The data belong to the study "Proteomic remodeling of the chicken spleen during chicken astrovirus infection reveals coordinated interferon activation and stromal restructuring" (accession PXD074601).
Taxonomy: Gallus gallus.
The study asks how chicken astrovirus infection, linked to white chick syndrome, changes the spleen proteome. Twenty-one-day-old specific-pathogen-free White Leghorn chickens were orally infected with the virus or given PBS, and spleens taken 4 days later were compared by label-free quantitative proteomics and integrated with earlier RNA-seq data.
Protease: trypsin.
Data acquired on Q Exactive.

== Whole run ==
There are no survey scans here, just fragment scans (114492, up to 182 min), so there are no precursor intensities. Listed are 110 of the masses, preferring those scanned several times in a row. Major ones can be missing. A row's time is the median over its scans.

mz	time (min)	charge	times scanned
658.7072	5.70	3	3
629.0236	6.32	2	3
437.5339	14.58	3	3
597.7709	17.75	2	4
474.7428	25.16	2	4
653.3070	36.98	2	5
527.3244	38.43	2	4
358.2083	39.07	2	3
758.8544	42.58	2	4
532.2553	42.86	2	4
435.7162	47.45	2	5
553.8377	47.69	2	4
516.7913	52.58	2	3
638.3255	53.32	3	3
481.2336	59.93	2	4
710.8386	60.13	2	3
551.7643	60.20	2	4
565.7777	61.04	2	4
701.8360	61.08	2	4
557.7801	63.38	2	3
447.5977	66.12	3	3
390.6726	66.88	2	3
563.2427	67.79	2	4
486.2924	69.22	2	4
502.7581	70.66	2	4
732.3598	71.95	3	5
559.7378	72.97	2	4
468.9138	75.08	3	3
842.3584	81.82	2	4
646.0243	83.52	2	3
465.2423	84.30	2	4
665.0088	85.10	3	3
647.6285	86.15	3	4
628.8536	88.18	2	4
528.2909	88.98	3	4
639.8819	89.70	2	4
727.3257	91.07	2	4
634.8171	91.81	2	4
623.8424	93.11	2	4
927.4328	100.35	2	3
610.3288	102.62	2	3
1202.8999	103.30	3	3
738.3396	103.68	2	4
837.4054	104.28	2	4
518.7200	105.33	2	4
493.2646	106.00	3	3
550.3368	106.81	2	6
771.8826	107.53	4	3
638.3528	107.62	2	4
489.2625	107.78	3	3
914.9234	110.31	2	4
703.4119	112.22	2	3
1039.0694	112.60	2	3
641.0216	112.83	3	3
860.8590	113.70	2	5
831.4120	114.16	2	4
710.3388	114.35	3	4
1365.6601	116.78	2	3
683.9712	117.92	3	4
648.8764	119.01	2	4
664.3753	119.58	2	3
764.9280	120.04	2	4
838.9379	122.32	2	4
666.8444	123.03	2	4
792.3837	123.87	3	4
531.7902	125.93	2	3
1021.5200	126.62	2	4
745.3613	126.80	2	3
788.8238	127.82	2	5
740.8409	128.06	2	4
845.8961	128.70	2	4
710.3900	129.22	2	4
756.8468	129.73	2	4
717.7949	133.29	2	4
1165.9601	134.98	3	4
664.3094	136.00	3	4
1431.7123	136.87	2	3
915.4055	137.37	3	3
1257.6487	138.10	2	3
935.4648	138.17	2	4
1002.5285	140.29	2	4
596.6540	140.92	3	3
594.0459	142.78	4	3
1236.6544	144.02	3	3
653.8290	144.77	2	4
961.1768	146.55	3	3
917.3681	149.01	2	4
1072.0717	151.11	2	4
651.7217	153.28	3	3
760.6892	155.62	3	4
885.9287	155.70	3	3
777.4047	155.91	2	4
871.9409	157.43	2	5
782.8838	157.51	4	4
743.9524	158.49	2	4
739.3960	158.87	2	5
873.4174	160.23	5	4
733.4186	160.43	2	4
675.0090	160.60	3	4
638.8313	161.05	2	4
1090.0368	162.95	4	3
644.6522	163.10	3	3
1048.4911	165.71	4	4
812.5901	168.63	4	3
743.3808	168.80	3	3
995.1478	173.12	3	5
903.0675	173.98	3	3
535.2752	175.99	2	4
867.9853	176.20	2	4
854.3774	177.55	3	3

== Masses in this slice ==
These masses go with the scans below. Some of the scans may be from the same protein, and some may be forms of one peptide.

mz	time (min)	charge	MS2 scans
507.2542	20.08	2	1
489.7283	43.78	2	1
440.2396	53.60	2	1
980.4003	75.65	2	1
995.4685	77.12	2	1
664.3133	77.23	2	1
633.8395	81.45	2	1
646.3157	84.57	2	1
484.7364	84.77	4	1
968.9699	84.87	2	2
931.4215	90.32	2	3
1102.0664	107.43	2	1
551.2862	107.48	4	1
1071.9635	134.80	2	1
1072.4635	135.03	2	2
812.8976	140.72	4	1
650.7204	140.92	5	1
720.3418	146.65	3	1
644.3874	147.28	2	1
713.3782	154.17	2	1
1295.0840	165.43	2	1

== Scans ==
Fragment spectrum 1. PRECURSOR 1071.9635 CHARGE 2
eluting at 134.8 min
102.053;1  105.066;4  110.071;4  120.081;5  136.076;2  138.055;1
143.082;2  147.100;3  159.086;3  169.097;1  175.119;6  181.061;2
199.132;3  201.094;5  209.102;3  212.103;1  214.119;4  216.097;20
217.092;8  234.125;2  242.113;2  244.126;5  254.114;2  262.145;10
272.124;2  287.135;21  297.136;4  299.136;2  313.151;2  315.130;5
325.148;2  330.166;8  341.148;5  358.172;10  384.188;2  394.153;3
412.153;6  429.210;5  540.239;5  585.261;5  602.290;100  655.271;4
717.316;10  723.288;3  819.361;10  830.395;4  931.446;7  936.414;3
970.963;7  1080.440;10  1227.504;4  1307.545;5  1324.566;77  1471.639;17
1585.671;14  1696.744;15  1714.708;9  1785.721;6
Annotation:
602.290	y5
1324.566	y11
287.135	b3
216.097	b2
1471.639	y12
1585.671	y13
1080.440	y9
717.316	y6
358.172	b4
819.361	b8
1714.708	y14
330.166	int. TID
931.446	y8
175.119	y1
585.261	y5-NH3
1307.545	y11-NH3
341.148	b4-NH3
540.239	b6-H2O
120.081	immonium F
429.210	b5
315.130	int. AEN
655.271	b7-NH3
214.119	int. AAA
1227.504	y10
830.395	y7
723.288	int. PFC(mmts)TID
143.082	int. AA
254.114	int. AAE-H2O
272.124	int. AAE
102.053	immonium E
212.103	int. PN
Candidate sequences:
1. SQAAAENFPFC(mmts)TIDPNESR (99%)
Source protein: Obg-like ATPase 1 (OLA1, Q5ZM25)

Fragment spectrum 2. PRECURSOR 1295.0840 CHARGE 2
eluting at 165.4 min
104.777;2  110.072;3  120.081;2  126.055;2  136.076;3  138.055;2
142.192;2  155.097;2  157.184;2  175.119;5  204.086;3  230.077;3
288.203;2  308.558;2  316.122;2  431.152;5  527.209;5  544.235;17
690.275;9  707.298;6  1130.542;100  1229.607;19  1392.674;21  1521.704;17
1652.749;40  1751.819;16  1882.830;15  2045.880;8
Annotation:
1130.542	y10
1652.749	y14
1392.674	y12
1229.607	y11
1521.704	y13
544.235	b5
1751.819	y15
690.275	b6-NH3
707.298	b6
527.209	b5-NH3
175.119	y1
431.152	b4
230.077	b2
110.072	immonium H
136.076	immonium Y
316.122	int. NSN
288.203	y2
120.081	immonium F
Candidate sequences:
1. DNSNLYMVMEYVPGGEMFSHLR (99%)
Source protein: cAMP-dependent protein kinase (PRKACB, R4GIN8)

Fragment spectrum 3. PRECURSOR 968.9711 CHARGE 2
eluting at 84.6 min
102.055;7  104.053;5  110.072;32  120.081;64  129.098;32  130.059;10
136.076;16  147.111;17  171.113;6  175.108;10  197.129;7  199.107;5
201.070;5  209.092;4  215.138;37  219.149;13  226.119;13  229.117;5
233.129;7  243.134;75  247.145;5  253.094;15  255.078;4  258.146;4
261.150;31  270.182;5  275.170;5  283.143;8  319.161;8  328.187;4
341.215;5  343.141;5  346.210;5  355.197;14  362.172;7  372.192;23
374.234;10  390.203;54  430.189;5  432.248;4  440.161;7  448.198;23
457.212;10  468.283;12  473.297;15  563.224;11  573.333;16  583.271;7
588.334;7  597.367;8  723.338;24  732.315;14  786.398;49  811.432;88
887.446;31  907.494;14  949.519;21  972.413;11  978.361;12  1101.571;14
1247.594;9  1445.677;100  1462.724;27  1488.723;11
Annotation:
120.081	immonium F
110.072	immonium H
448.198	b3
147.111	y1
136.076	immonium Y
732.315	b11^2
978.361	b7
1488.723	y12
563.224	b4
374.234	y3
283.143	a2
102.055	immonium E
588.334	y5
430.189	b3-H2O
328.187	int. IDV
Candidate sequences:
1. FYHDWNDKEIDVLNK as its M+1 isotope (75%)
Source protein: Obg-like ATPase 1 (OLA1, Q5ZM25), if the peptide is right

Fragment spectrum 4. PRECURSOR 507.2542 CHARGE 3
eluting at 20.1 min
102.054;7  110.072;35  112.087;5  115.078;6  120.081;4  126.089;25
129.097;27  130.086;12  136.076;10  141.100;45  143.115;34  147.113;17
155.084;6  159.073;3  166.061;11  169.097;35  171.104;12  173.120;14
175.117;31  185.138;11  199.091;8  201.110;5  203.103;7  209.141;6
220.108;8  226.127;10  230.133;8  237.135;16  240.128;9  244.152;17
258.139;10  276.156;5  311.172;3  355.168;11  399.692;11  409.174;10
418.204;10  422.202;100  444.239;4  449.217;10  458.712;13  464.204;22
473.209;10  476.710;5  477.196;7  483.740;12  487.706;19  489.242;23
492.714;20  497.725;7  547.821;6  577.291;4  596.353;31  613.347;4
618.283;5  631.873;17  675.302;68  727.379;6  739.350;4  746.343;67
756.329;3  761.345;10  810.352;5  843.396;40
Annotation: none made
Candidate sequences: unassigned

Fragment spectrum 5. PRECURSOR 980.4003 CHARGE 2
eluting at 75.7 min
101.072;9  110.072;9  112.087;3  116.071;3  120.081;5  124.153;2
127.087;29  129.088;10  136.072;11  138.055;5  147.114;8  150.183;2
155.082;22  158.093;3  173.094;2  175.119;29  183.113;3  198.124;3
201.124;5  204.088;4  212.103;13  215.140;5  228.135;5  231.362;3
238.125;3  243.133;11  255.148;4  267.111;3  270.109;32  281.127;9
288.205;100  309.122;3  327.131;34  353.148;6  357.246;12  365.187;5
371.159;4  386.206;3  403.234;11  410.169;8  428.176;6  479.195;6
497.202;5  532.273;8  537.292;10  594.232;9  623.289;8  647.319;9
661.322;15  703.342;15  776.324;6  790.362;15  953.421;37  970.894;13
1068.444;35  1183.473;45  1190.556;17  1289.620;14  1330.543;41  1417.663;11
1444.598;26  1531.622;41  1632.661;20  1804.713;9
Annotation:
288.205	y2
1183.473	y9
1330.543	y10
1531.622	y12
953.421	y7
1068.444	y8
327.131	b4
270.109	int. PGD
127.087	a2
175.119	y1
1444.598	y11
155.082	b2
1632.661	y13
661.322	y5
790.362	y6
212.103	b3
970.894	p-H2O^2
403.234	y3
1804.713	y15
410.169	b5-H2O
532.273	y4
776.324	b8
428.176	b5
497.202	b6-H2O
120.081	immonium F
371.159	int. PGDT
158.093	y1-NH3
309.122	b4-H2O
386.206	y3-NH3
112.087	immonium R-NH3
Candidate sequences:
1. GPGDTSNFDDYEEEDIR as its M+1 isotope (99%)
Source protein: cAMP-dependent protein kinase (PRKACB, R4GIN8)

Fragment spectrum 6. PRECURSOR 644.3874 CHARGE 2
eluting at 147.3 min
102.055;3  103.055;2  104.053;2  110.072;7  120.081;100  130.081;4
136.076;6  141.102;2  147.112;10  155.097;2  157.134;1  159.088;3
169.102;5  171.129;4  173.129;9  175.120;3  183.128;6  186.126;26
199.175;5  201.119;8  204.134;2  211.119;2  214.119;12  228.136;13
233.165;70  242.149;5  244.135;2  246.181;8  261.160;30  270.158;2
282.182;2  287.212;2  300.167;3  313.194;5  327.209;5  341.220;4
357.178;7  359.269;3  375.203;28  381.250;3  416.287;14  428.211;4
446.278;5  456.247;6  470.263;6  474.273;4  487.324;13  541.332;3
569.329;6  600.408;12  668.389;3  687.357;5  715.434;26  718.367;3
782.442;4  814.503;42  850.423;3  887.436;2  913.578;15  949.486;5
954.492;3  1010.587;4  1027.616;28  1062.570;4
Annotation:
120.081	immonium F
233.165	a2
814.503	y8
261.160	b2
375.203	b3
1027.616	y10
715.434	y7
913.578	y9
416.287	y4
487.324	y5
228.136	int. LN
600.408	y6
214.119	int. NV
147.112	y1
246.181	y2
357.178	int. DIAG
446.278	a4
242.149	int. IAG
474.273	b4
428.211	int. NVVD
1010.587	y10-NH3
341.220	int. AGLV
359.269	y3
Candidate sequences:
1. FLNVVDIAGLVK (99%)
Source protein: Obg-like ATPase 1 (OLA1, Q5ZM25)

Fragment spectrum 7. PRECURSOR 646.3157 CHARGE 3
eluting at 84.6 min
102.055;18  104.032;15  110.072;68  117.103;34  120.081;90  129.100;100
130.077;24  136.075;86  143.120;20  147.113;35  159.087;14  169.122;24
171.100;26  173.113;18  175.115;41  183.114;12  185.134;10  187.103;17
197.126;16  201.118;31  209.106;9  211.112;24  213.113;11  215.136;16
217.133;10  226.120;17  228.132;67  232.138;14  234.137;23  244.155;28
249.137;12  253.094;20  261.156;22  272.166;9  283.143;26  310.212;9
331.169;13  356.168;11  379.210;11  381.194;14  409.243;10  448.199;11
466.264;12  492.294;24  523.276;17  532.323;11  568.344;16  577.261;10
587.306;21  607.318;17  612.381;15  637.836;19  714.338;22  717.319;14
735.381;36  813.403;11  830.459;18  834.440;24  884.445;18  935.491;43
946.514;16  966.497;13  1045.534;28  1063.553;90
Annotation:
120.081	immonium F
136.075	immonium Y
110.072	immonium H
147.113	y1
283.143	a2
261.156	y2
102.055	immonium E
830.459	y7
448.199	b3
813.403	y13^2
Candidate sequences:
1. FYHDWNDKEIDVLNK as its M+1 isotope (55%)
Source protein: Obg-like ATPase 1 (OLA1, Q5ZM25), if the peptide is right

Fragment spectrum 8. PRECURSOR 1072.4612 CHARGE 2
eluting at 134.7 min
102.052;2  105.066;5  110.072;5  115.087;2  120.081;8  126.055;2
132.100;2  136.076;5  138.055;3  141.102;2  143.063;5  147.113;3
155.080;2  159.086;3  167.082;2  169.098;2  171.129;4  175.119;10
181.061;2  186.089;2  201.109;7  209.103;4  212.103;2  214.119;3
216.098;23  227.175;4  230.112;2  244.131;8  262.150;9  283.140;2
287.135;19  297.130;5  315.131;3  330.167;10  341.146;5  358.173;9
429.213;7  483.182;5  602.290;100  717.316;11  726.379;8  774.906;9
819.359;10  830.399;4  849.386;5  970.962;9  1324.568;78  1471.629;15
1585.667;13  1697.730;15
Annotation:
602.290	y5
1324.568	y11
216.098	b2
287.135	b3
1471.629	y12
1585.667	y13
717.316	y6
819.359	b8
330.167	int. TID
175.119	y1
358.173	b4
262.150	y2
120.081	immonium F
429.213	b5
341.146	b4-NH3
830.399	y7
315.131	int. AEN
214.119	int. AAA
212.103	int. PN
Candidate sequences:
1. SQAAAENFPFC(mmts)TIDPNESR as its M+1 isotope (99%)
Source protein: Obg-like ATPase 1 (OLA1, Q5ZM25)

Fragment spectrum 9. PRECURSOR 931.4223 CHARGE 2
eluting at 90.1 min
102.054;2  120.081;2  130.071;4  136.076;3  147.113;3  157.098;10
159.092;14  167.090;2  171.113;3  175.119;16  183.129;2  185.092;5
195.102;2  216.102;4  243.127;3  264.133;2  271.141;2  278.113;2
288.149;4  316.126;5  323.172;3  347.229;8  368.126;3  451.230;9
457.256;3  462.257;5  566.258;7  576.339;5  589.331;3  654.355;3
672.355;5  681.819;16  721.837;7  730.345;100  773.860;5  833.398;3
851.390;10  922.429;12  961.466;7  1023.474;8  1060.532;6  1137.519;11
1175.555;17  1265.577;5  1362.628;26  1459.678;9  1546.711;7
Annotation:
730.345	y13^2
1362.628	y12
175.119	y1
681.819	y12^2
159.092	immonium W
922.429	y8
1137.519	y10
851.390	y7
157.098	int. SP-CO
451.230	y3
1459.678	y13
1023.474	y9
566.258	y4
1546.711	y14
721.837	y13-NH3^2
185.092	int. SP
773.860	y14^2
316.126	b2
1265.577	y11
171.113	int. GL
323.172	int. PPQ
102.054	immonium E
120.081	immonium F
Candidate sequences:
1. WESPPQNTAGLDDFER (99%)
Source protein: cAMP-dependent protein kinase (PRKACB, R4GIN8)

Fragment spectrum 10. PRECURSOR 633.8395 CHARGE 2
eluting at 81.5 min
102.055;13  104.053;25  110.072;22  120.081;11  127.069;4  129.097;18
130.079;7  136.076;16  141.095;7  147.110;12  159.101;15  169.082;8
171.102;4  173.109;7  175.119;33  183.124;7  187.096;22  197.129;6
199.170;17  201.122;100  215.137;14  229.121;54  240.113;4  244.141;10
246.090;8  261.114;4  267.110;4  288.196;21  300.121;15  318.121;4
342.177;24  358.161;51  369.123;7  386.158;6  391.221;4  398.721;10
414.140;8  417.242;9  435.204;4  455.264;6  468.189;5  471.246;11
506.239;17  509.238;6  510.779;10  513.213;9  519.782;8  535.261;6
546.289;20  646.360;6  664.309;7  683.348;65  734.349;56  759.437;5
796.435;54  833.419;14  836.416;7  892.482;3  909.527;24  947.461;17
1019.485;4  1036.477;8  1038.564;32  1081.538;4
Annotation:
201.122	a2
683.348	y5
796.435	y6
229.121	b2
358.161	b3
175.119	y1
1038.564	y8
909.527	y7
342.177	y5^2
110.072	immonium H
546.289	y4
102.055	immonium E
471.246	b4
510.779	y8-H2O^2
398.721	y6^2
417.242	y3
519.782	y8^2
509.238	int. IHEE
455.264	y7^2
267.110	int. HE
892.482	y7-NH3
Candidate sequences:
1. DIEIIHEELR (99%)
Source protein: Obg-like ATPase 1 (OLA1, Q5ZM25)
Probably mixed in: EGMNVVEAMER, charge 2, m/z 632.79; its peaks: y3 435.204, y4 506.239, y6 734.349, y7 833.419, y8 947.461

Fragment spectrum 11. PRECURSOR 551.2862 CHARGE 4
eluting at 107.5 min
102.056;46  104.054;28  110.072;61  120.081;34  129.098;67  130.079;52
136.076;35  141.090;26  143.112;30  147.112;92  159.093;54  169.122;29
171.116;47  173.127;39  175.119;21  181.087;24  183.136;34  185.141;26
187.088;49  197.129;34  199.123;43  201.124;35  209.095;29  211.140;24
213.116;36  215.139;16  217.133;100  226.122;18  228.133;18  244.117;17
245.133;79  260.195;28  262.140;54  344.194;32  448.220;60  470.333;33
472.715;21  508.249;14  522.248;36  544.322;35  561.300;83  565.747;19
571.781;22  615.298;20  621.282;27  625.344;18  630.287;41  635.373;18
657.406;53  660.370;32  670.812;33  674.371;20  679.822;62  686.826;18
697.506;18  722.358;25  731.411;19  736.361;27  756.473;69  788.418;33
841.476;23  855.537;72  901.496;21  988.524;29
Annotation:
147.112	y1
561.300	y4
679.822	b12^2
110.072	immonium H
448.220	y3
262.140	y2
159.093	immonium W
102.056	immonium E
522.248	b9^2
197.129	b2
670.812	b12-H2O^2
660.370	y5
736.361	b13^2
571.781	b10^2
615.298	b11^2
731.411	y6
Candidate sequences:
1. VPLENESHHVSELAVLWDK (99%)
Source protein: cAMP-dependent protein kinase (PRKACB, R4GIN8)
Probably mixed in: MLVVLLQGAR, charge 2, m/z 550.34; its peaks: y1 175.119, b2 245.133, y5 544.322, y6 657.406, y7 756.473, y8 855.537

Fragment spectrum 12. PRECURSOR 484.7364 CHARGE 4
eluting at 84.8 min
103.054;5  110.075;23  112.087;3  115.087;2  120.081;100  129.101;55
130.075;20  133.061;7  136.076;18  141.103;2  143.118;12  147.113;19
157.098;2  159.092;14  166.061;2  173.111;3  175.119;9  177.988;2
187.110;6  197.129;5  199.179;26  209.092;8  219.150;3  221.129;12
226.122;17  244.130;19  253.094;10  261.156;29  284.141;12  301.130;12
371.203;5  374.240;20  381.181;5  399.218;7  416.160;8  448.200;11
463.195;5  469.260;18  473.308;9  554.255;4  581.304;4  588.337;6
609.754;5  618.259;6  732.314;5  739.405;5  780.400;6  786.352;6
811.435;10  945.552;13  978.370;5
Annotation:
120.081	immonium F
129.101	y1-H2O
261.156	y2
374.240	y3
147.113	y1
244.130	y2-NH3
136.076	immonium Y
159.092	immonium W
301.130	int. YH
448.200	b3
253.094	int. HD
473.308	y4
588.337	y5
618.259	b9^2
609.754	b9-NH3^2
978.370	b7
732.314	b11^2
Candidate sequences:
1. FYHDWNDKEIDVLNK (99%)
Source protein: Obg-like ATPase 1 (OLA1, Q5ZM25)

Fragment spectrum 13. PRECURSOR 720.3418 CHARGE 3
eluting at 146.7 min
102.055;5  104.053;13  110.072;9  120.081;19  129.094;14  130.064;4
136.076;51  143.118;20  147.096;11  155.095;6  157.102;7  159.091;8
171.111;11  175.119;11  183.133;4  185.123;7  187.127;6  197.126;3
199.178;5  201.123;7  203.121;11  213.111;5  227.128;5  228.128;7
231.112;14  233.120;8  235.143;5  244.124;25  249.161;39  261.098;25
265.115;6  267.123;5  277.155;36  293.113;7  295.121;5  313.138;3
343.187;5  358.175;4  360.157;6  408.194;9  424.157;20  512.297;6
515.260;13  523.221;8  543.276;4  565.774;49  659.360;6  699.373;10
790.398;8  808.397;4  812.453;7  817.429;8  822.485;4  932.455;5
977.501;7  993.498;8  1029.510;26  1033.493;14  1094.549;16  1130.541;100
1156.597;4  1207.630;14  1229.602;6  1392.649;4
Relative to scan 2, the neutral mass is about 430.15 Da lighter. The peaks in common include scan 2's y1, y10, y11 and y12. Shifted by that mass: scan 2's b6 to 277.155 (b2 here).
Annotation:
1130.541	y10
136.076	immonium Y
565.774	y10^2
249.161	a2
277.155	b2
120.081	immonium F
1033.493	y9
104.053	immonium M
175.119	y1
408.194	b3
110.072	immonium H
523.221	int. VMEY
790.398	y6
293.113	int. EY
360.157	int. VME
659.360	y5
1229.602	y11
512.297	y4
102.055	immonium E
1392.649	y12
197.126	int. VP
Candidate sequences:
1. LYMVMEYVPGGEMFSHLR (99%)
Source protein: cAMP-dependent protein kinase (PRKACB, R4GIN8)

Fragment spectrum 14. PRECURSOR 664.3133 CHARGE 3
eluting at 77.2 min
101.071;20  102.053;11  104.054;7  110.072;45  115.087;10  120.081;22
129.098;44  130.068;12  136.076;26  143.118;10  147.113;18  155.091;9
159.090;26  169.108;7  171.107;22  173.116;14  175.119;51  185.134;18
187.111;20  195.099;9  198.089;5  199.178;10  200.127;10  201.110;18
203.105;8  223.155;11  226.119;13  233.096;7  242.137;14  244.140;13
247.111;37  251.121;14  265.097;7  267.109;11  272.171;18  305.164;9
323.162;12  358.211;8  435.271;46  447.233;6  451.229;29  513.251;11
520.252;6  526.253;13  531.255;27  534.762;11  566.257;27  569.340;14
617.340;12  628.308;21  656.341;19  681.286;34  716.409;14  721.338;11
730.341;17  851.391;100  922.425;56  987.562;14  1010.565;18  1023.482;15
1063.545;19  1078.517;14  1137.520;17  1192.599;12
Annotation:
851.391	y7
922.425	y8
175.119	y1
681.286	y5
451.229	y3
531.255	b4
566.257	y4
159.090	immonium W
120.081	immonium F
628.308	b5
101.071	immonium Q
730.341	y13^2
1137.520	y10
1023.482	y9
226.119	y3^2
526.253	b9-NH3^2
513.251	b4-H2O
721.338	y13-H2O^2
534.762	b9^2
Candidate sequences:
1. KWESPPQNTAGLDDFER as its M+1 isotope (99%)
Source protein: cAMP-dependent protein kinase (PRKACB, R4GIN8)

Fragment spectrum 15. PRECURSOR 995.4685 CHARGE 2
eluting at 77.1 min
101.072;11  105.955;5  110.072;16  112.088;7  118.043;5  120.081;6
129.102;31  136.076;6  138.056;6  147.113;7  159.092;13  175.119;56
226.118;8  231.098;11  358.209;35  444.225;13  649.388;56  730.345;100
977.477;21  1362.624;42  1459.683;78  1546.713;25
Compared with scan 9, the neutral mass is about 128.09 Da heavier. Recurring here: that scan's y1, y12, y13, y13^2 and y14. Shifted by that mass: scan 9's b2 to 444.225 (b3 here).
Annotation:
730.345	y13^2
1459.683	y13
175.119	y1
1362.624	y12
1546.713	y14
444.225	b3
159.092	immonium W
101.072	immonium Q
226.118	int. PQ
112.088	immonium R-NH3
120.081	immonium F
Candidate sequences:
1. KWESPPQNTAGLDDFER (90%)
Source protein: cAMP-dependent protein kinase (PRKACB, R4GIN8)

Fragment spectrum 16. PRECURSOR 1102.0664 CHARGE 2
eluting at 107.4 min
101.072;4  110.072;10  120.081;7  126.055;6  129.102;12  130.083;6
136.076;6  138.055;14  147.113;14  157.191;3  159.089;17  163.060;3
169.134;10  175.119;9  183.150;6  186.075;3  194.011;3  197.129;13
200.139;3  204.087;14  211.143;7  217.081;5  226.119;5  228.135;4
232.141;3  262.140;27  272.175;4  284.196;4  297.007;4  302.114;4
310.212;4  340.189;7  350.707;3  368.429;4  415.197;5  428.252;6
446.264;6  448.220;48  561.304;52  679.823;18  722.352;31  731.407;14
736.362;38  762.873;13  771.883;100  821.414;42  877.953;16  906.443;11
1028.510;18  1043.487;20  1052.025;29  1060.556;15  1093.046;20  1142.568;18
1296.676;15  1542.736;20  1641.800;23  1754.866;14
Annotation:
771.883	b14^2
561.304	y4
448.220	y3
821.414	b15^2
736.362	b13^2
1052.025	y18^2
262.140	y2
1641.800	b15
1043.487	b9
1093.046	p-NH3^2
1542.736	b14
1142.568	b10
1028.510	b18^2
679.823	b12^2
159.089	immonium W
877.953	b16^2
1060.556	y9
1296.676	y11
731.407	y6
147.113	y1
197.129	b2
762.873	b14-H2O^2
129.102	y1-H2O
906.443	b8
110.072	immonium H
169.134	a2
340.189	int. PLE
211.143	int. PL
183.150	int. PL-CO
217.081	int. ES
415.197	int. LWD
310.212	b3
284.196	int. LAV
302.114	int. WD
Candidate sequences:
1. VPLENESHHVSELAVLWDK as its M+1 isotope (99%)
Source protein: cAMP-dependent protein kinase (PRKACB, R4GIN8)

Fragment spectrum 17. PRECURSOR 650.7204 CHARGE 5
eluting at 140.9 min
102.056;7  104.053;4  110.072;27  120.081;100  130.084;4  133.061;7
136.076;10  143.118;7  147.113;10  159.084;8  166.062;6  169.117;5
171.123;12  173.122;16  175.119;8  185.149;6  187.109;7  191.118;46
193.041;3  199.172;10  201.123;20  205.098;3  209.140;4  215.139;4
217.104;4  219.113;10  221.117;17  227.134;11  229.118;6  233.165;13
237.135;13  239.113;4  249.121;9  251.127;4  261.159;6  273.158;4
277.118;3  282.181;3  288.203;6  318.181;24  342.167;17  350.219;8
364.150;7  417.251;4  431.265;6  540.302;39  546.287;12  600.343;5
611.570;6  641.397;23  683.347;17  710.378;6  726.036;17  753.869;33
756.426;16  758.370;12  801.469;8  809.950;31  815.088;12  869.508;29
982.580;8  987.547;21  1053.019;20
Annotation:
120.081	immonium F
191.118	a2
540.302	y13^3
809.950	y13^2
110.072	immonium H
683.347	y5
815.088	y21^3
546.287	y4
219.113	b2
175.119	y1
102.056	immonium E
288.203	y2
710.378	int. PVRDIE
Candidate sequences:
1. AFEDDDITHVEGSVDPVRDIEIIHEELR as its M+1 isotope (90%)
Source protein: Obg-like ATPase 1 (OLA1, Q5ZM25)

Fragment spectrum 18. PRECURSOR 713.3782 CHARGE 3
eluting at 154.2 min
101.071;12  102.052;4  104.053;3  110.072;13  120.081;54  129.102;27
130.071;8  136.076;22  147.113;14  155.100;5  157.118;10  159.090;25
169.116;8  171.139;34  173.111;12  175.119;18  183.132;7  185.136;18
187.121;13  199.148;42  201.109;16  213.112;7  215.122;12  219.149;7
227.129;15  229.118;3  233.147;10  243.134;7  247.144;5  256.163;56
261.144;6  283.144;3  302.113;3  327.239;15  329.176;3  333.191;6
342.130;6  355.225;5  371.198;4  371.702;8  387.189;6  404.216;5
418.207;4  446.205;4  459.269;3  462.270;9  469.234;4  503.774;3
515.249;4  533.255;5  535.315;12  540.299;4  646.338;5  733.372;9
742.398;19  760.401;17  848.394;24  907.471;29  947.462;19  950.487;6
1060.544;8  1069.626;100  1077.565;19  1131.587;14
Annotation:
120.081	immonium F
907.471	b8
129.102	y1-H2O
848.394	y7
136.076	immonium Y
742.398	b7-H2O
947.462	y8
1077.565	b10
760.401	b7
147.113	y1
1131.587	y10
101.071	immonium Q
462.270	b4
733.372	y6
130.071	y2-NH3^2
371.702	b7-H2O^2
1060.544	y9
387.189	y3-NH3
404.216	y3
646.338	y5
533.255	y4
515.249	y4-H2O
446.205	int. PSNF
503.774	b9^2
Candidate sequences:
1. KGYIPSNFVALVDSLEQEK as its M+1 isotope (99%)
Source protein: Tyrosine-protein kinase (BLK, E1BYL7)

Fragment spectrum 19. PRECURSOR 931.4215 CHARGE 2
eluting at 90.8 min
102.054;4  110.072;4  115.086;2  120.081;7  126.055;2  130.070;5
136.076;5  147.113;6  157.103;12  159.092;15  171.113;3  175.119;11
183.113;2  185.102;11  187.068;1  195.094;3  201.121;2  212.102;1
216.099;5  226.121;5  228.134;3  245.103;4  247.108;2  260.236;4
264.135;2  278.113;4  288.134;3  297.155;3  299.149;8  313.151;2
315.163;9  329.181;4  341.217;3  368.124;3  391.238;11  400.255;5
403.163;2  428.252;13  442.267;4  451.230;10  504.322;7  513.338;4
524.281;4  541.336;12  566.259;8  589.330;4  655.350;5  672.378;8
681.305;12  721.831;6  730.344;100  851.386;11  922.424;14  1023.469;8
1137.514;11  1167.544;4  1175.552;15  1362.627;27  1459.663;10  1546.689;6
Same precursor as scan 9. Recurring here: scan 9's y7, y8, y9, y10, y12, y13, y13^2 and y14.
Annotation:
730.344	y13^2
1362.627	y12
159.092	immonium W
922.424	y8
851.386	y7
175.119	y1
1137.514	y10
1459.663	y13
451.230	y3
1023.469	y9
566.259	y4
120.081	immonium F
721.831	y13-NH3^2
1546.689	y14
216.099	int. NT
102.054	immonium E
171.113	int. GL
288.134	a2
403.163	b3
Candidate sequences:
1. WESPPQNTAGLDDFER (99%)
Source protein: cAMP-dependent protein kinase (PRKACB, R4GIN8)

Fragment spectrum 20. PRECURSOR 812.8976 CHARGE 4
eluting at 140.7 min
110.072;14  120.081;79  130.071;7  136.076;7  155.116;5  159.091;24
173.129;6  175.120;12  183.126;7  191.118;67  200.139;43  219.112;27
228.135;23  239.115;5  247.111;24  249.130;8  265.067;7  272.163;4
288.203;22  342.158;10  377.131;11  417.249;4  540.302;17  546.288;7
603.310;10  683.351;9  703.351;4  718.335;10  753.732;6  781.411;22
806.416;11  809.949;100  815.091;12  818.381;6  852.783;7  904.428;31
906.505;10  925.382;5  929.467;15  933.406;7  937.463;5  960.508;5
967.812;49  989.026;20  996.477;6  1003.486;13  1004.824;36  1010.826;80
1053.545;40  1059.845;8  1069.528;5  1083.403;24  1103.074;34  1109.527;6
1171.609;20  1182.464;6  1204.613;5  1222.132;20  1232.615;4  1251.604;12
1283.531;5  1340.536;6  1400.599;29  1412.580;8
Against scan 10, this peptide measures about 1981.90 Da heavier. Shared peaks include that scan's y1, y3, y4 and y5.
Annotation:
809.949	y13^2
1010.826	y26^3
120.081	immonium F
191.118	a2
967.812	y25^3
1053.545	y18^2
1103.074	y19^2
219.112	b2
288.203	y2
781.411	y20^3
1222.132	y21^2
989.026	y17^2
1171.609	y20^2
540.302	y13^3
929.467	y24^3
110.072	immonium H
175.120	y1
815.091	y21^3
683.351	y5
1059.845	y27^3
546.288	y4
852.783	y22^3
818.381	b22^3
960.508	y16^2
239.115	int. TH
417.249	y3
Candidate sequences:
1. AFEDDDITHVEGSVDPVRDIEIIHEELR (99%)
Source protein: Obg-like ATPase 1 (OLA1, Q5ZM25)

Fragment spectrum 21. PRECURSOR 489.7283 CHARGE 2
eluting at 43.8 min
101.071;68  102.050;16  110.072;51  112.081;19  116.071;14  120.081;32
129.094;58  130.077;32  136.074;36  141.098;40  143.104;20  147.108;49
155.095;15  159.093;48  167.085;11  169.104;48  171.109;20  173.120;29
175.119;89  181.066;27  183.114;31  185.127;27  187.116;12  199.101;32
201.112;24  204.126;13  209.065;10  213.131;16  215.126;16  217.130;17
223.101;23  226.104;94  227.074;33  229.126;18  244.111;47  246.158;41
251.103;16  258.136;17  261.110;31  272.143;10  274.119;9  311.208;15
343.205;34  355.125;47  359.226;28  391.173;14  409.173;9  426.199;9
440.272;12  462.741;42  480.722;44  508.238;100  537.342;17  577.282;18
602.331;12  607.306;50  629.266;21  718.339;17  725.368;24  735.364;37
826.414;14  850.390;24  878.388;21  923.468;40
Annotation:
508.238	y4
175.119	y1
101.071	a1
607.306	y5
355.125	b3-NH3
480.722	p-H2O^2
246.158	y2
735.364	y6
850.390	y7
718.339	y6-NH3
Candidate sequences:
1. QDQVC(mmts)IAR (99%)
Source protein: G1 to S phase transition 2 (GSPT2, A0A1D5PYQ3)

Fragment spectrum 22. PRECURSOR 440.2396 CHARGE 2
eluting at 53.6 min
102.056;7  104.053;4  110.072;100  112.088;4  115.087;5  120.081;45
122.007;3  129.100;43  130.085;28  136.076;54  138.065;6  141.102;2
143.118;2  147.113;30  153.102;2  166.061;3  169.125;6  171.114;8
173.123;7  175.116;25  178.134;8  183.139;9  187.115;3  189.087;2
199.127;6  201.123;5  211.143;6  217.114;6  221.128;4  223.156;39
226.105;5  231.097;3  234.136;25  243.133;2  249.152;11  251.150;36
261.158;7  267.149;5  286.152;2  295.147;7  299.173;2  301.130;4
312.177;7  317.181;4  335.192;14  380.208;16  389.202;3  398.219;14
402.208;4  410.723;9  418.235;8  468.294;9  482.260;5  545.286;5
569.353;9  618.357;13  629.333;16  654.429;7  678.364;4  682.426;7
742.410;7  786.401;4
Annotation:
110.072	immonium H
120.081	immonium F
223.156	a2
251.150	b2
147.113	y1
130.085	y1-NH3
629.333	y5
380.208	b3-H2O
398.219	b3
335.192	y3
742.410	y6
261.158	int. LF
545.286	b4
482.260	y4
317.181	y3-H2O
189.087	int. TS
Candidate sequences:
1. HLFFTSK (98%)
Source protein: Obg-like ATPase 1 (OLA1, Q5ZM25)

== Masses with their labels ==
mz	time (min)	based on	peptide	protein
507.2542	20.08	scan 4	unlabelled	-
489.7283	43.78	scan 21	QDQVC(mmts)IAR	GSPT2
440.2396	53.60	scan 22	HLFFTSK	OLA1
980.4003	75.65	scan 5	GPGDTSNFDDYEEEDIR as its M+1 isotope	PRKACB
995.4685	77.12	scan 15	KWESPPQNTAGLDDFER	PRKACB
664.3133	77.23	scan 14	KWESPPQNTAGLDDFER as its M+1 isotope	PRKACB
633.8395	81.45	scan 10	DIEIIHEELR	OLA1
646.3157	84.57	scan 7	FYHDWNDKEIDVLNK as its M+1 isotope (uncertain)	OLA1, if the peptide is right
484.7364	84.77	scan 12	FYHDWNDKEIDVLNK	OLA1
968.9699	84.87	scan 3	FYHDWNDKEIDVLNK as its M+1 isotope (uncertain)	OLA1, if the peptide is right
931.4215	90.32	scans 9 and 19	WESPPQNTAGLDDFER	PRKACB
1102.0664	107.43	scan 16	VPLENESHHVSELAVLWDK as its M+1 isotope	PRKACB
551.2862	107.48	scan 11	VPLENESHHVSELAVLWDK	PRKACB
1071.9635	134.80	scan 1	SQAAAENFPFC(mmts)TIDPNESR	OLA1
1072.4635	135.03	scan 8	SQAAAENFPFC(mmts)TIDPNESR as its M+1 isotope	OLA1
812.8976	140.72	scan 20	AFEDDDITHVEGSVDPVRDIEIIHEELR	OLA1
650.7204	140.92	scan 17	AFEDDDITHVEGSVDPVRDIEIIHEELR as its M+1 isotope	OLA1
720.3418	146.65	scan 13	LYMVMEYVPGGEMFSHLR	PRKACB
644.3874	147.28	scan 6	FLNVVDIAGLVK	OLA1
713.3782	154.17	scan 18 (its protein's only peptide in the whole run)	KGYIPSNFVALVDSLEQEK as its M+1 isotope	BLK (rests on one peptide)
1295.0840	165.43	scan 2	DNSNLYMVMEYVPGGEMFSHLR	PRKACB

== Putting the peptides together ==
- Scans 1, 6, 8, 10, 12, 17, 20 and 22: 6 peptides of Obg-like ATPase 1 (OLA1, Q5ZM25). These scans cover residues 45-63, 87-98, 126-153 and 202-223 of its 396 residues. Scans 3 and 7 may belong here too.
- Scans 2, 5, 9, 11, 13, 14, 15, 16 and 19: 6 peptides of cAMP-dependent protein kinase (PRKACB, R4GIN8). These scans cover residues 43-61, 77-93, 160-181 and 368-384 of its 398 residues.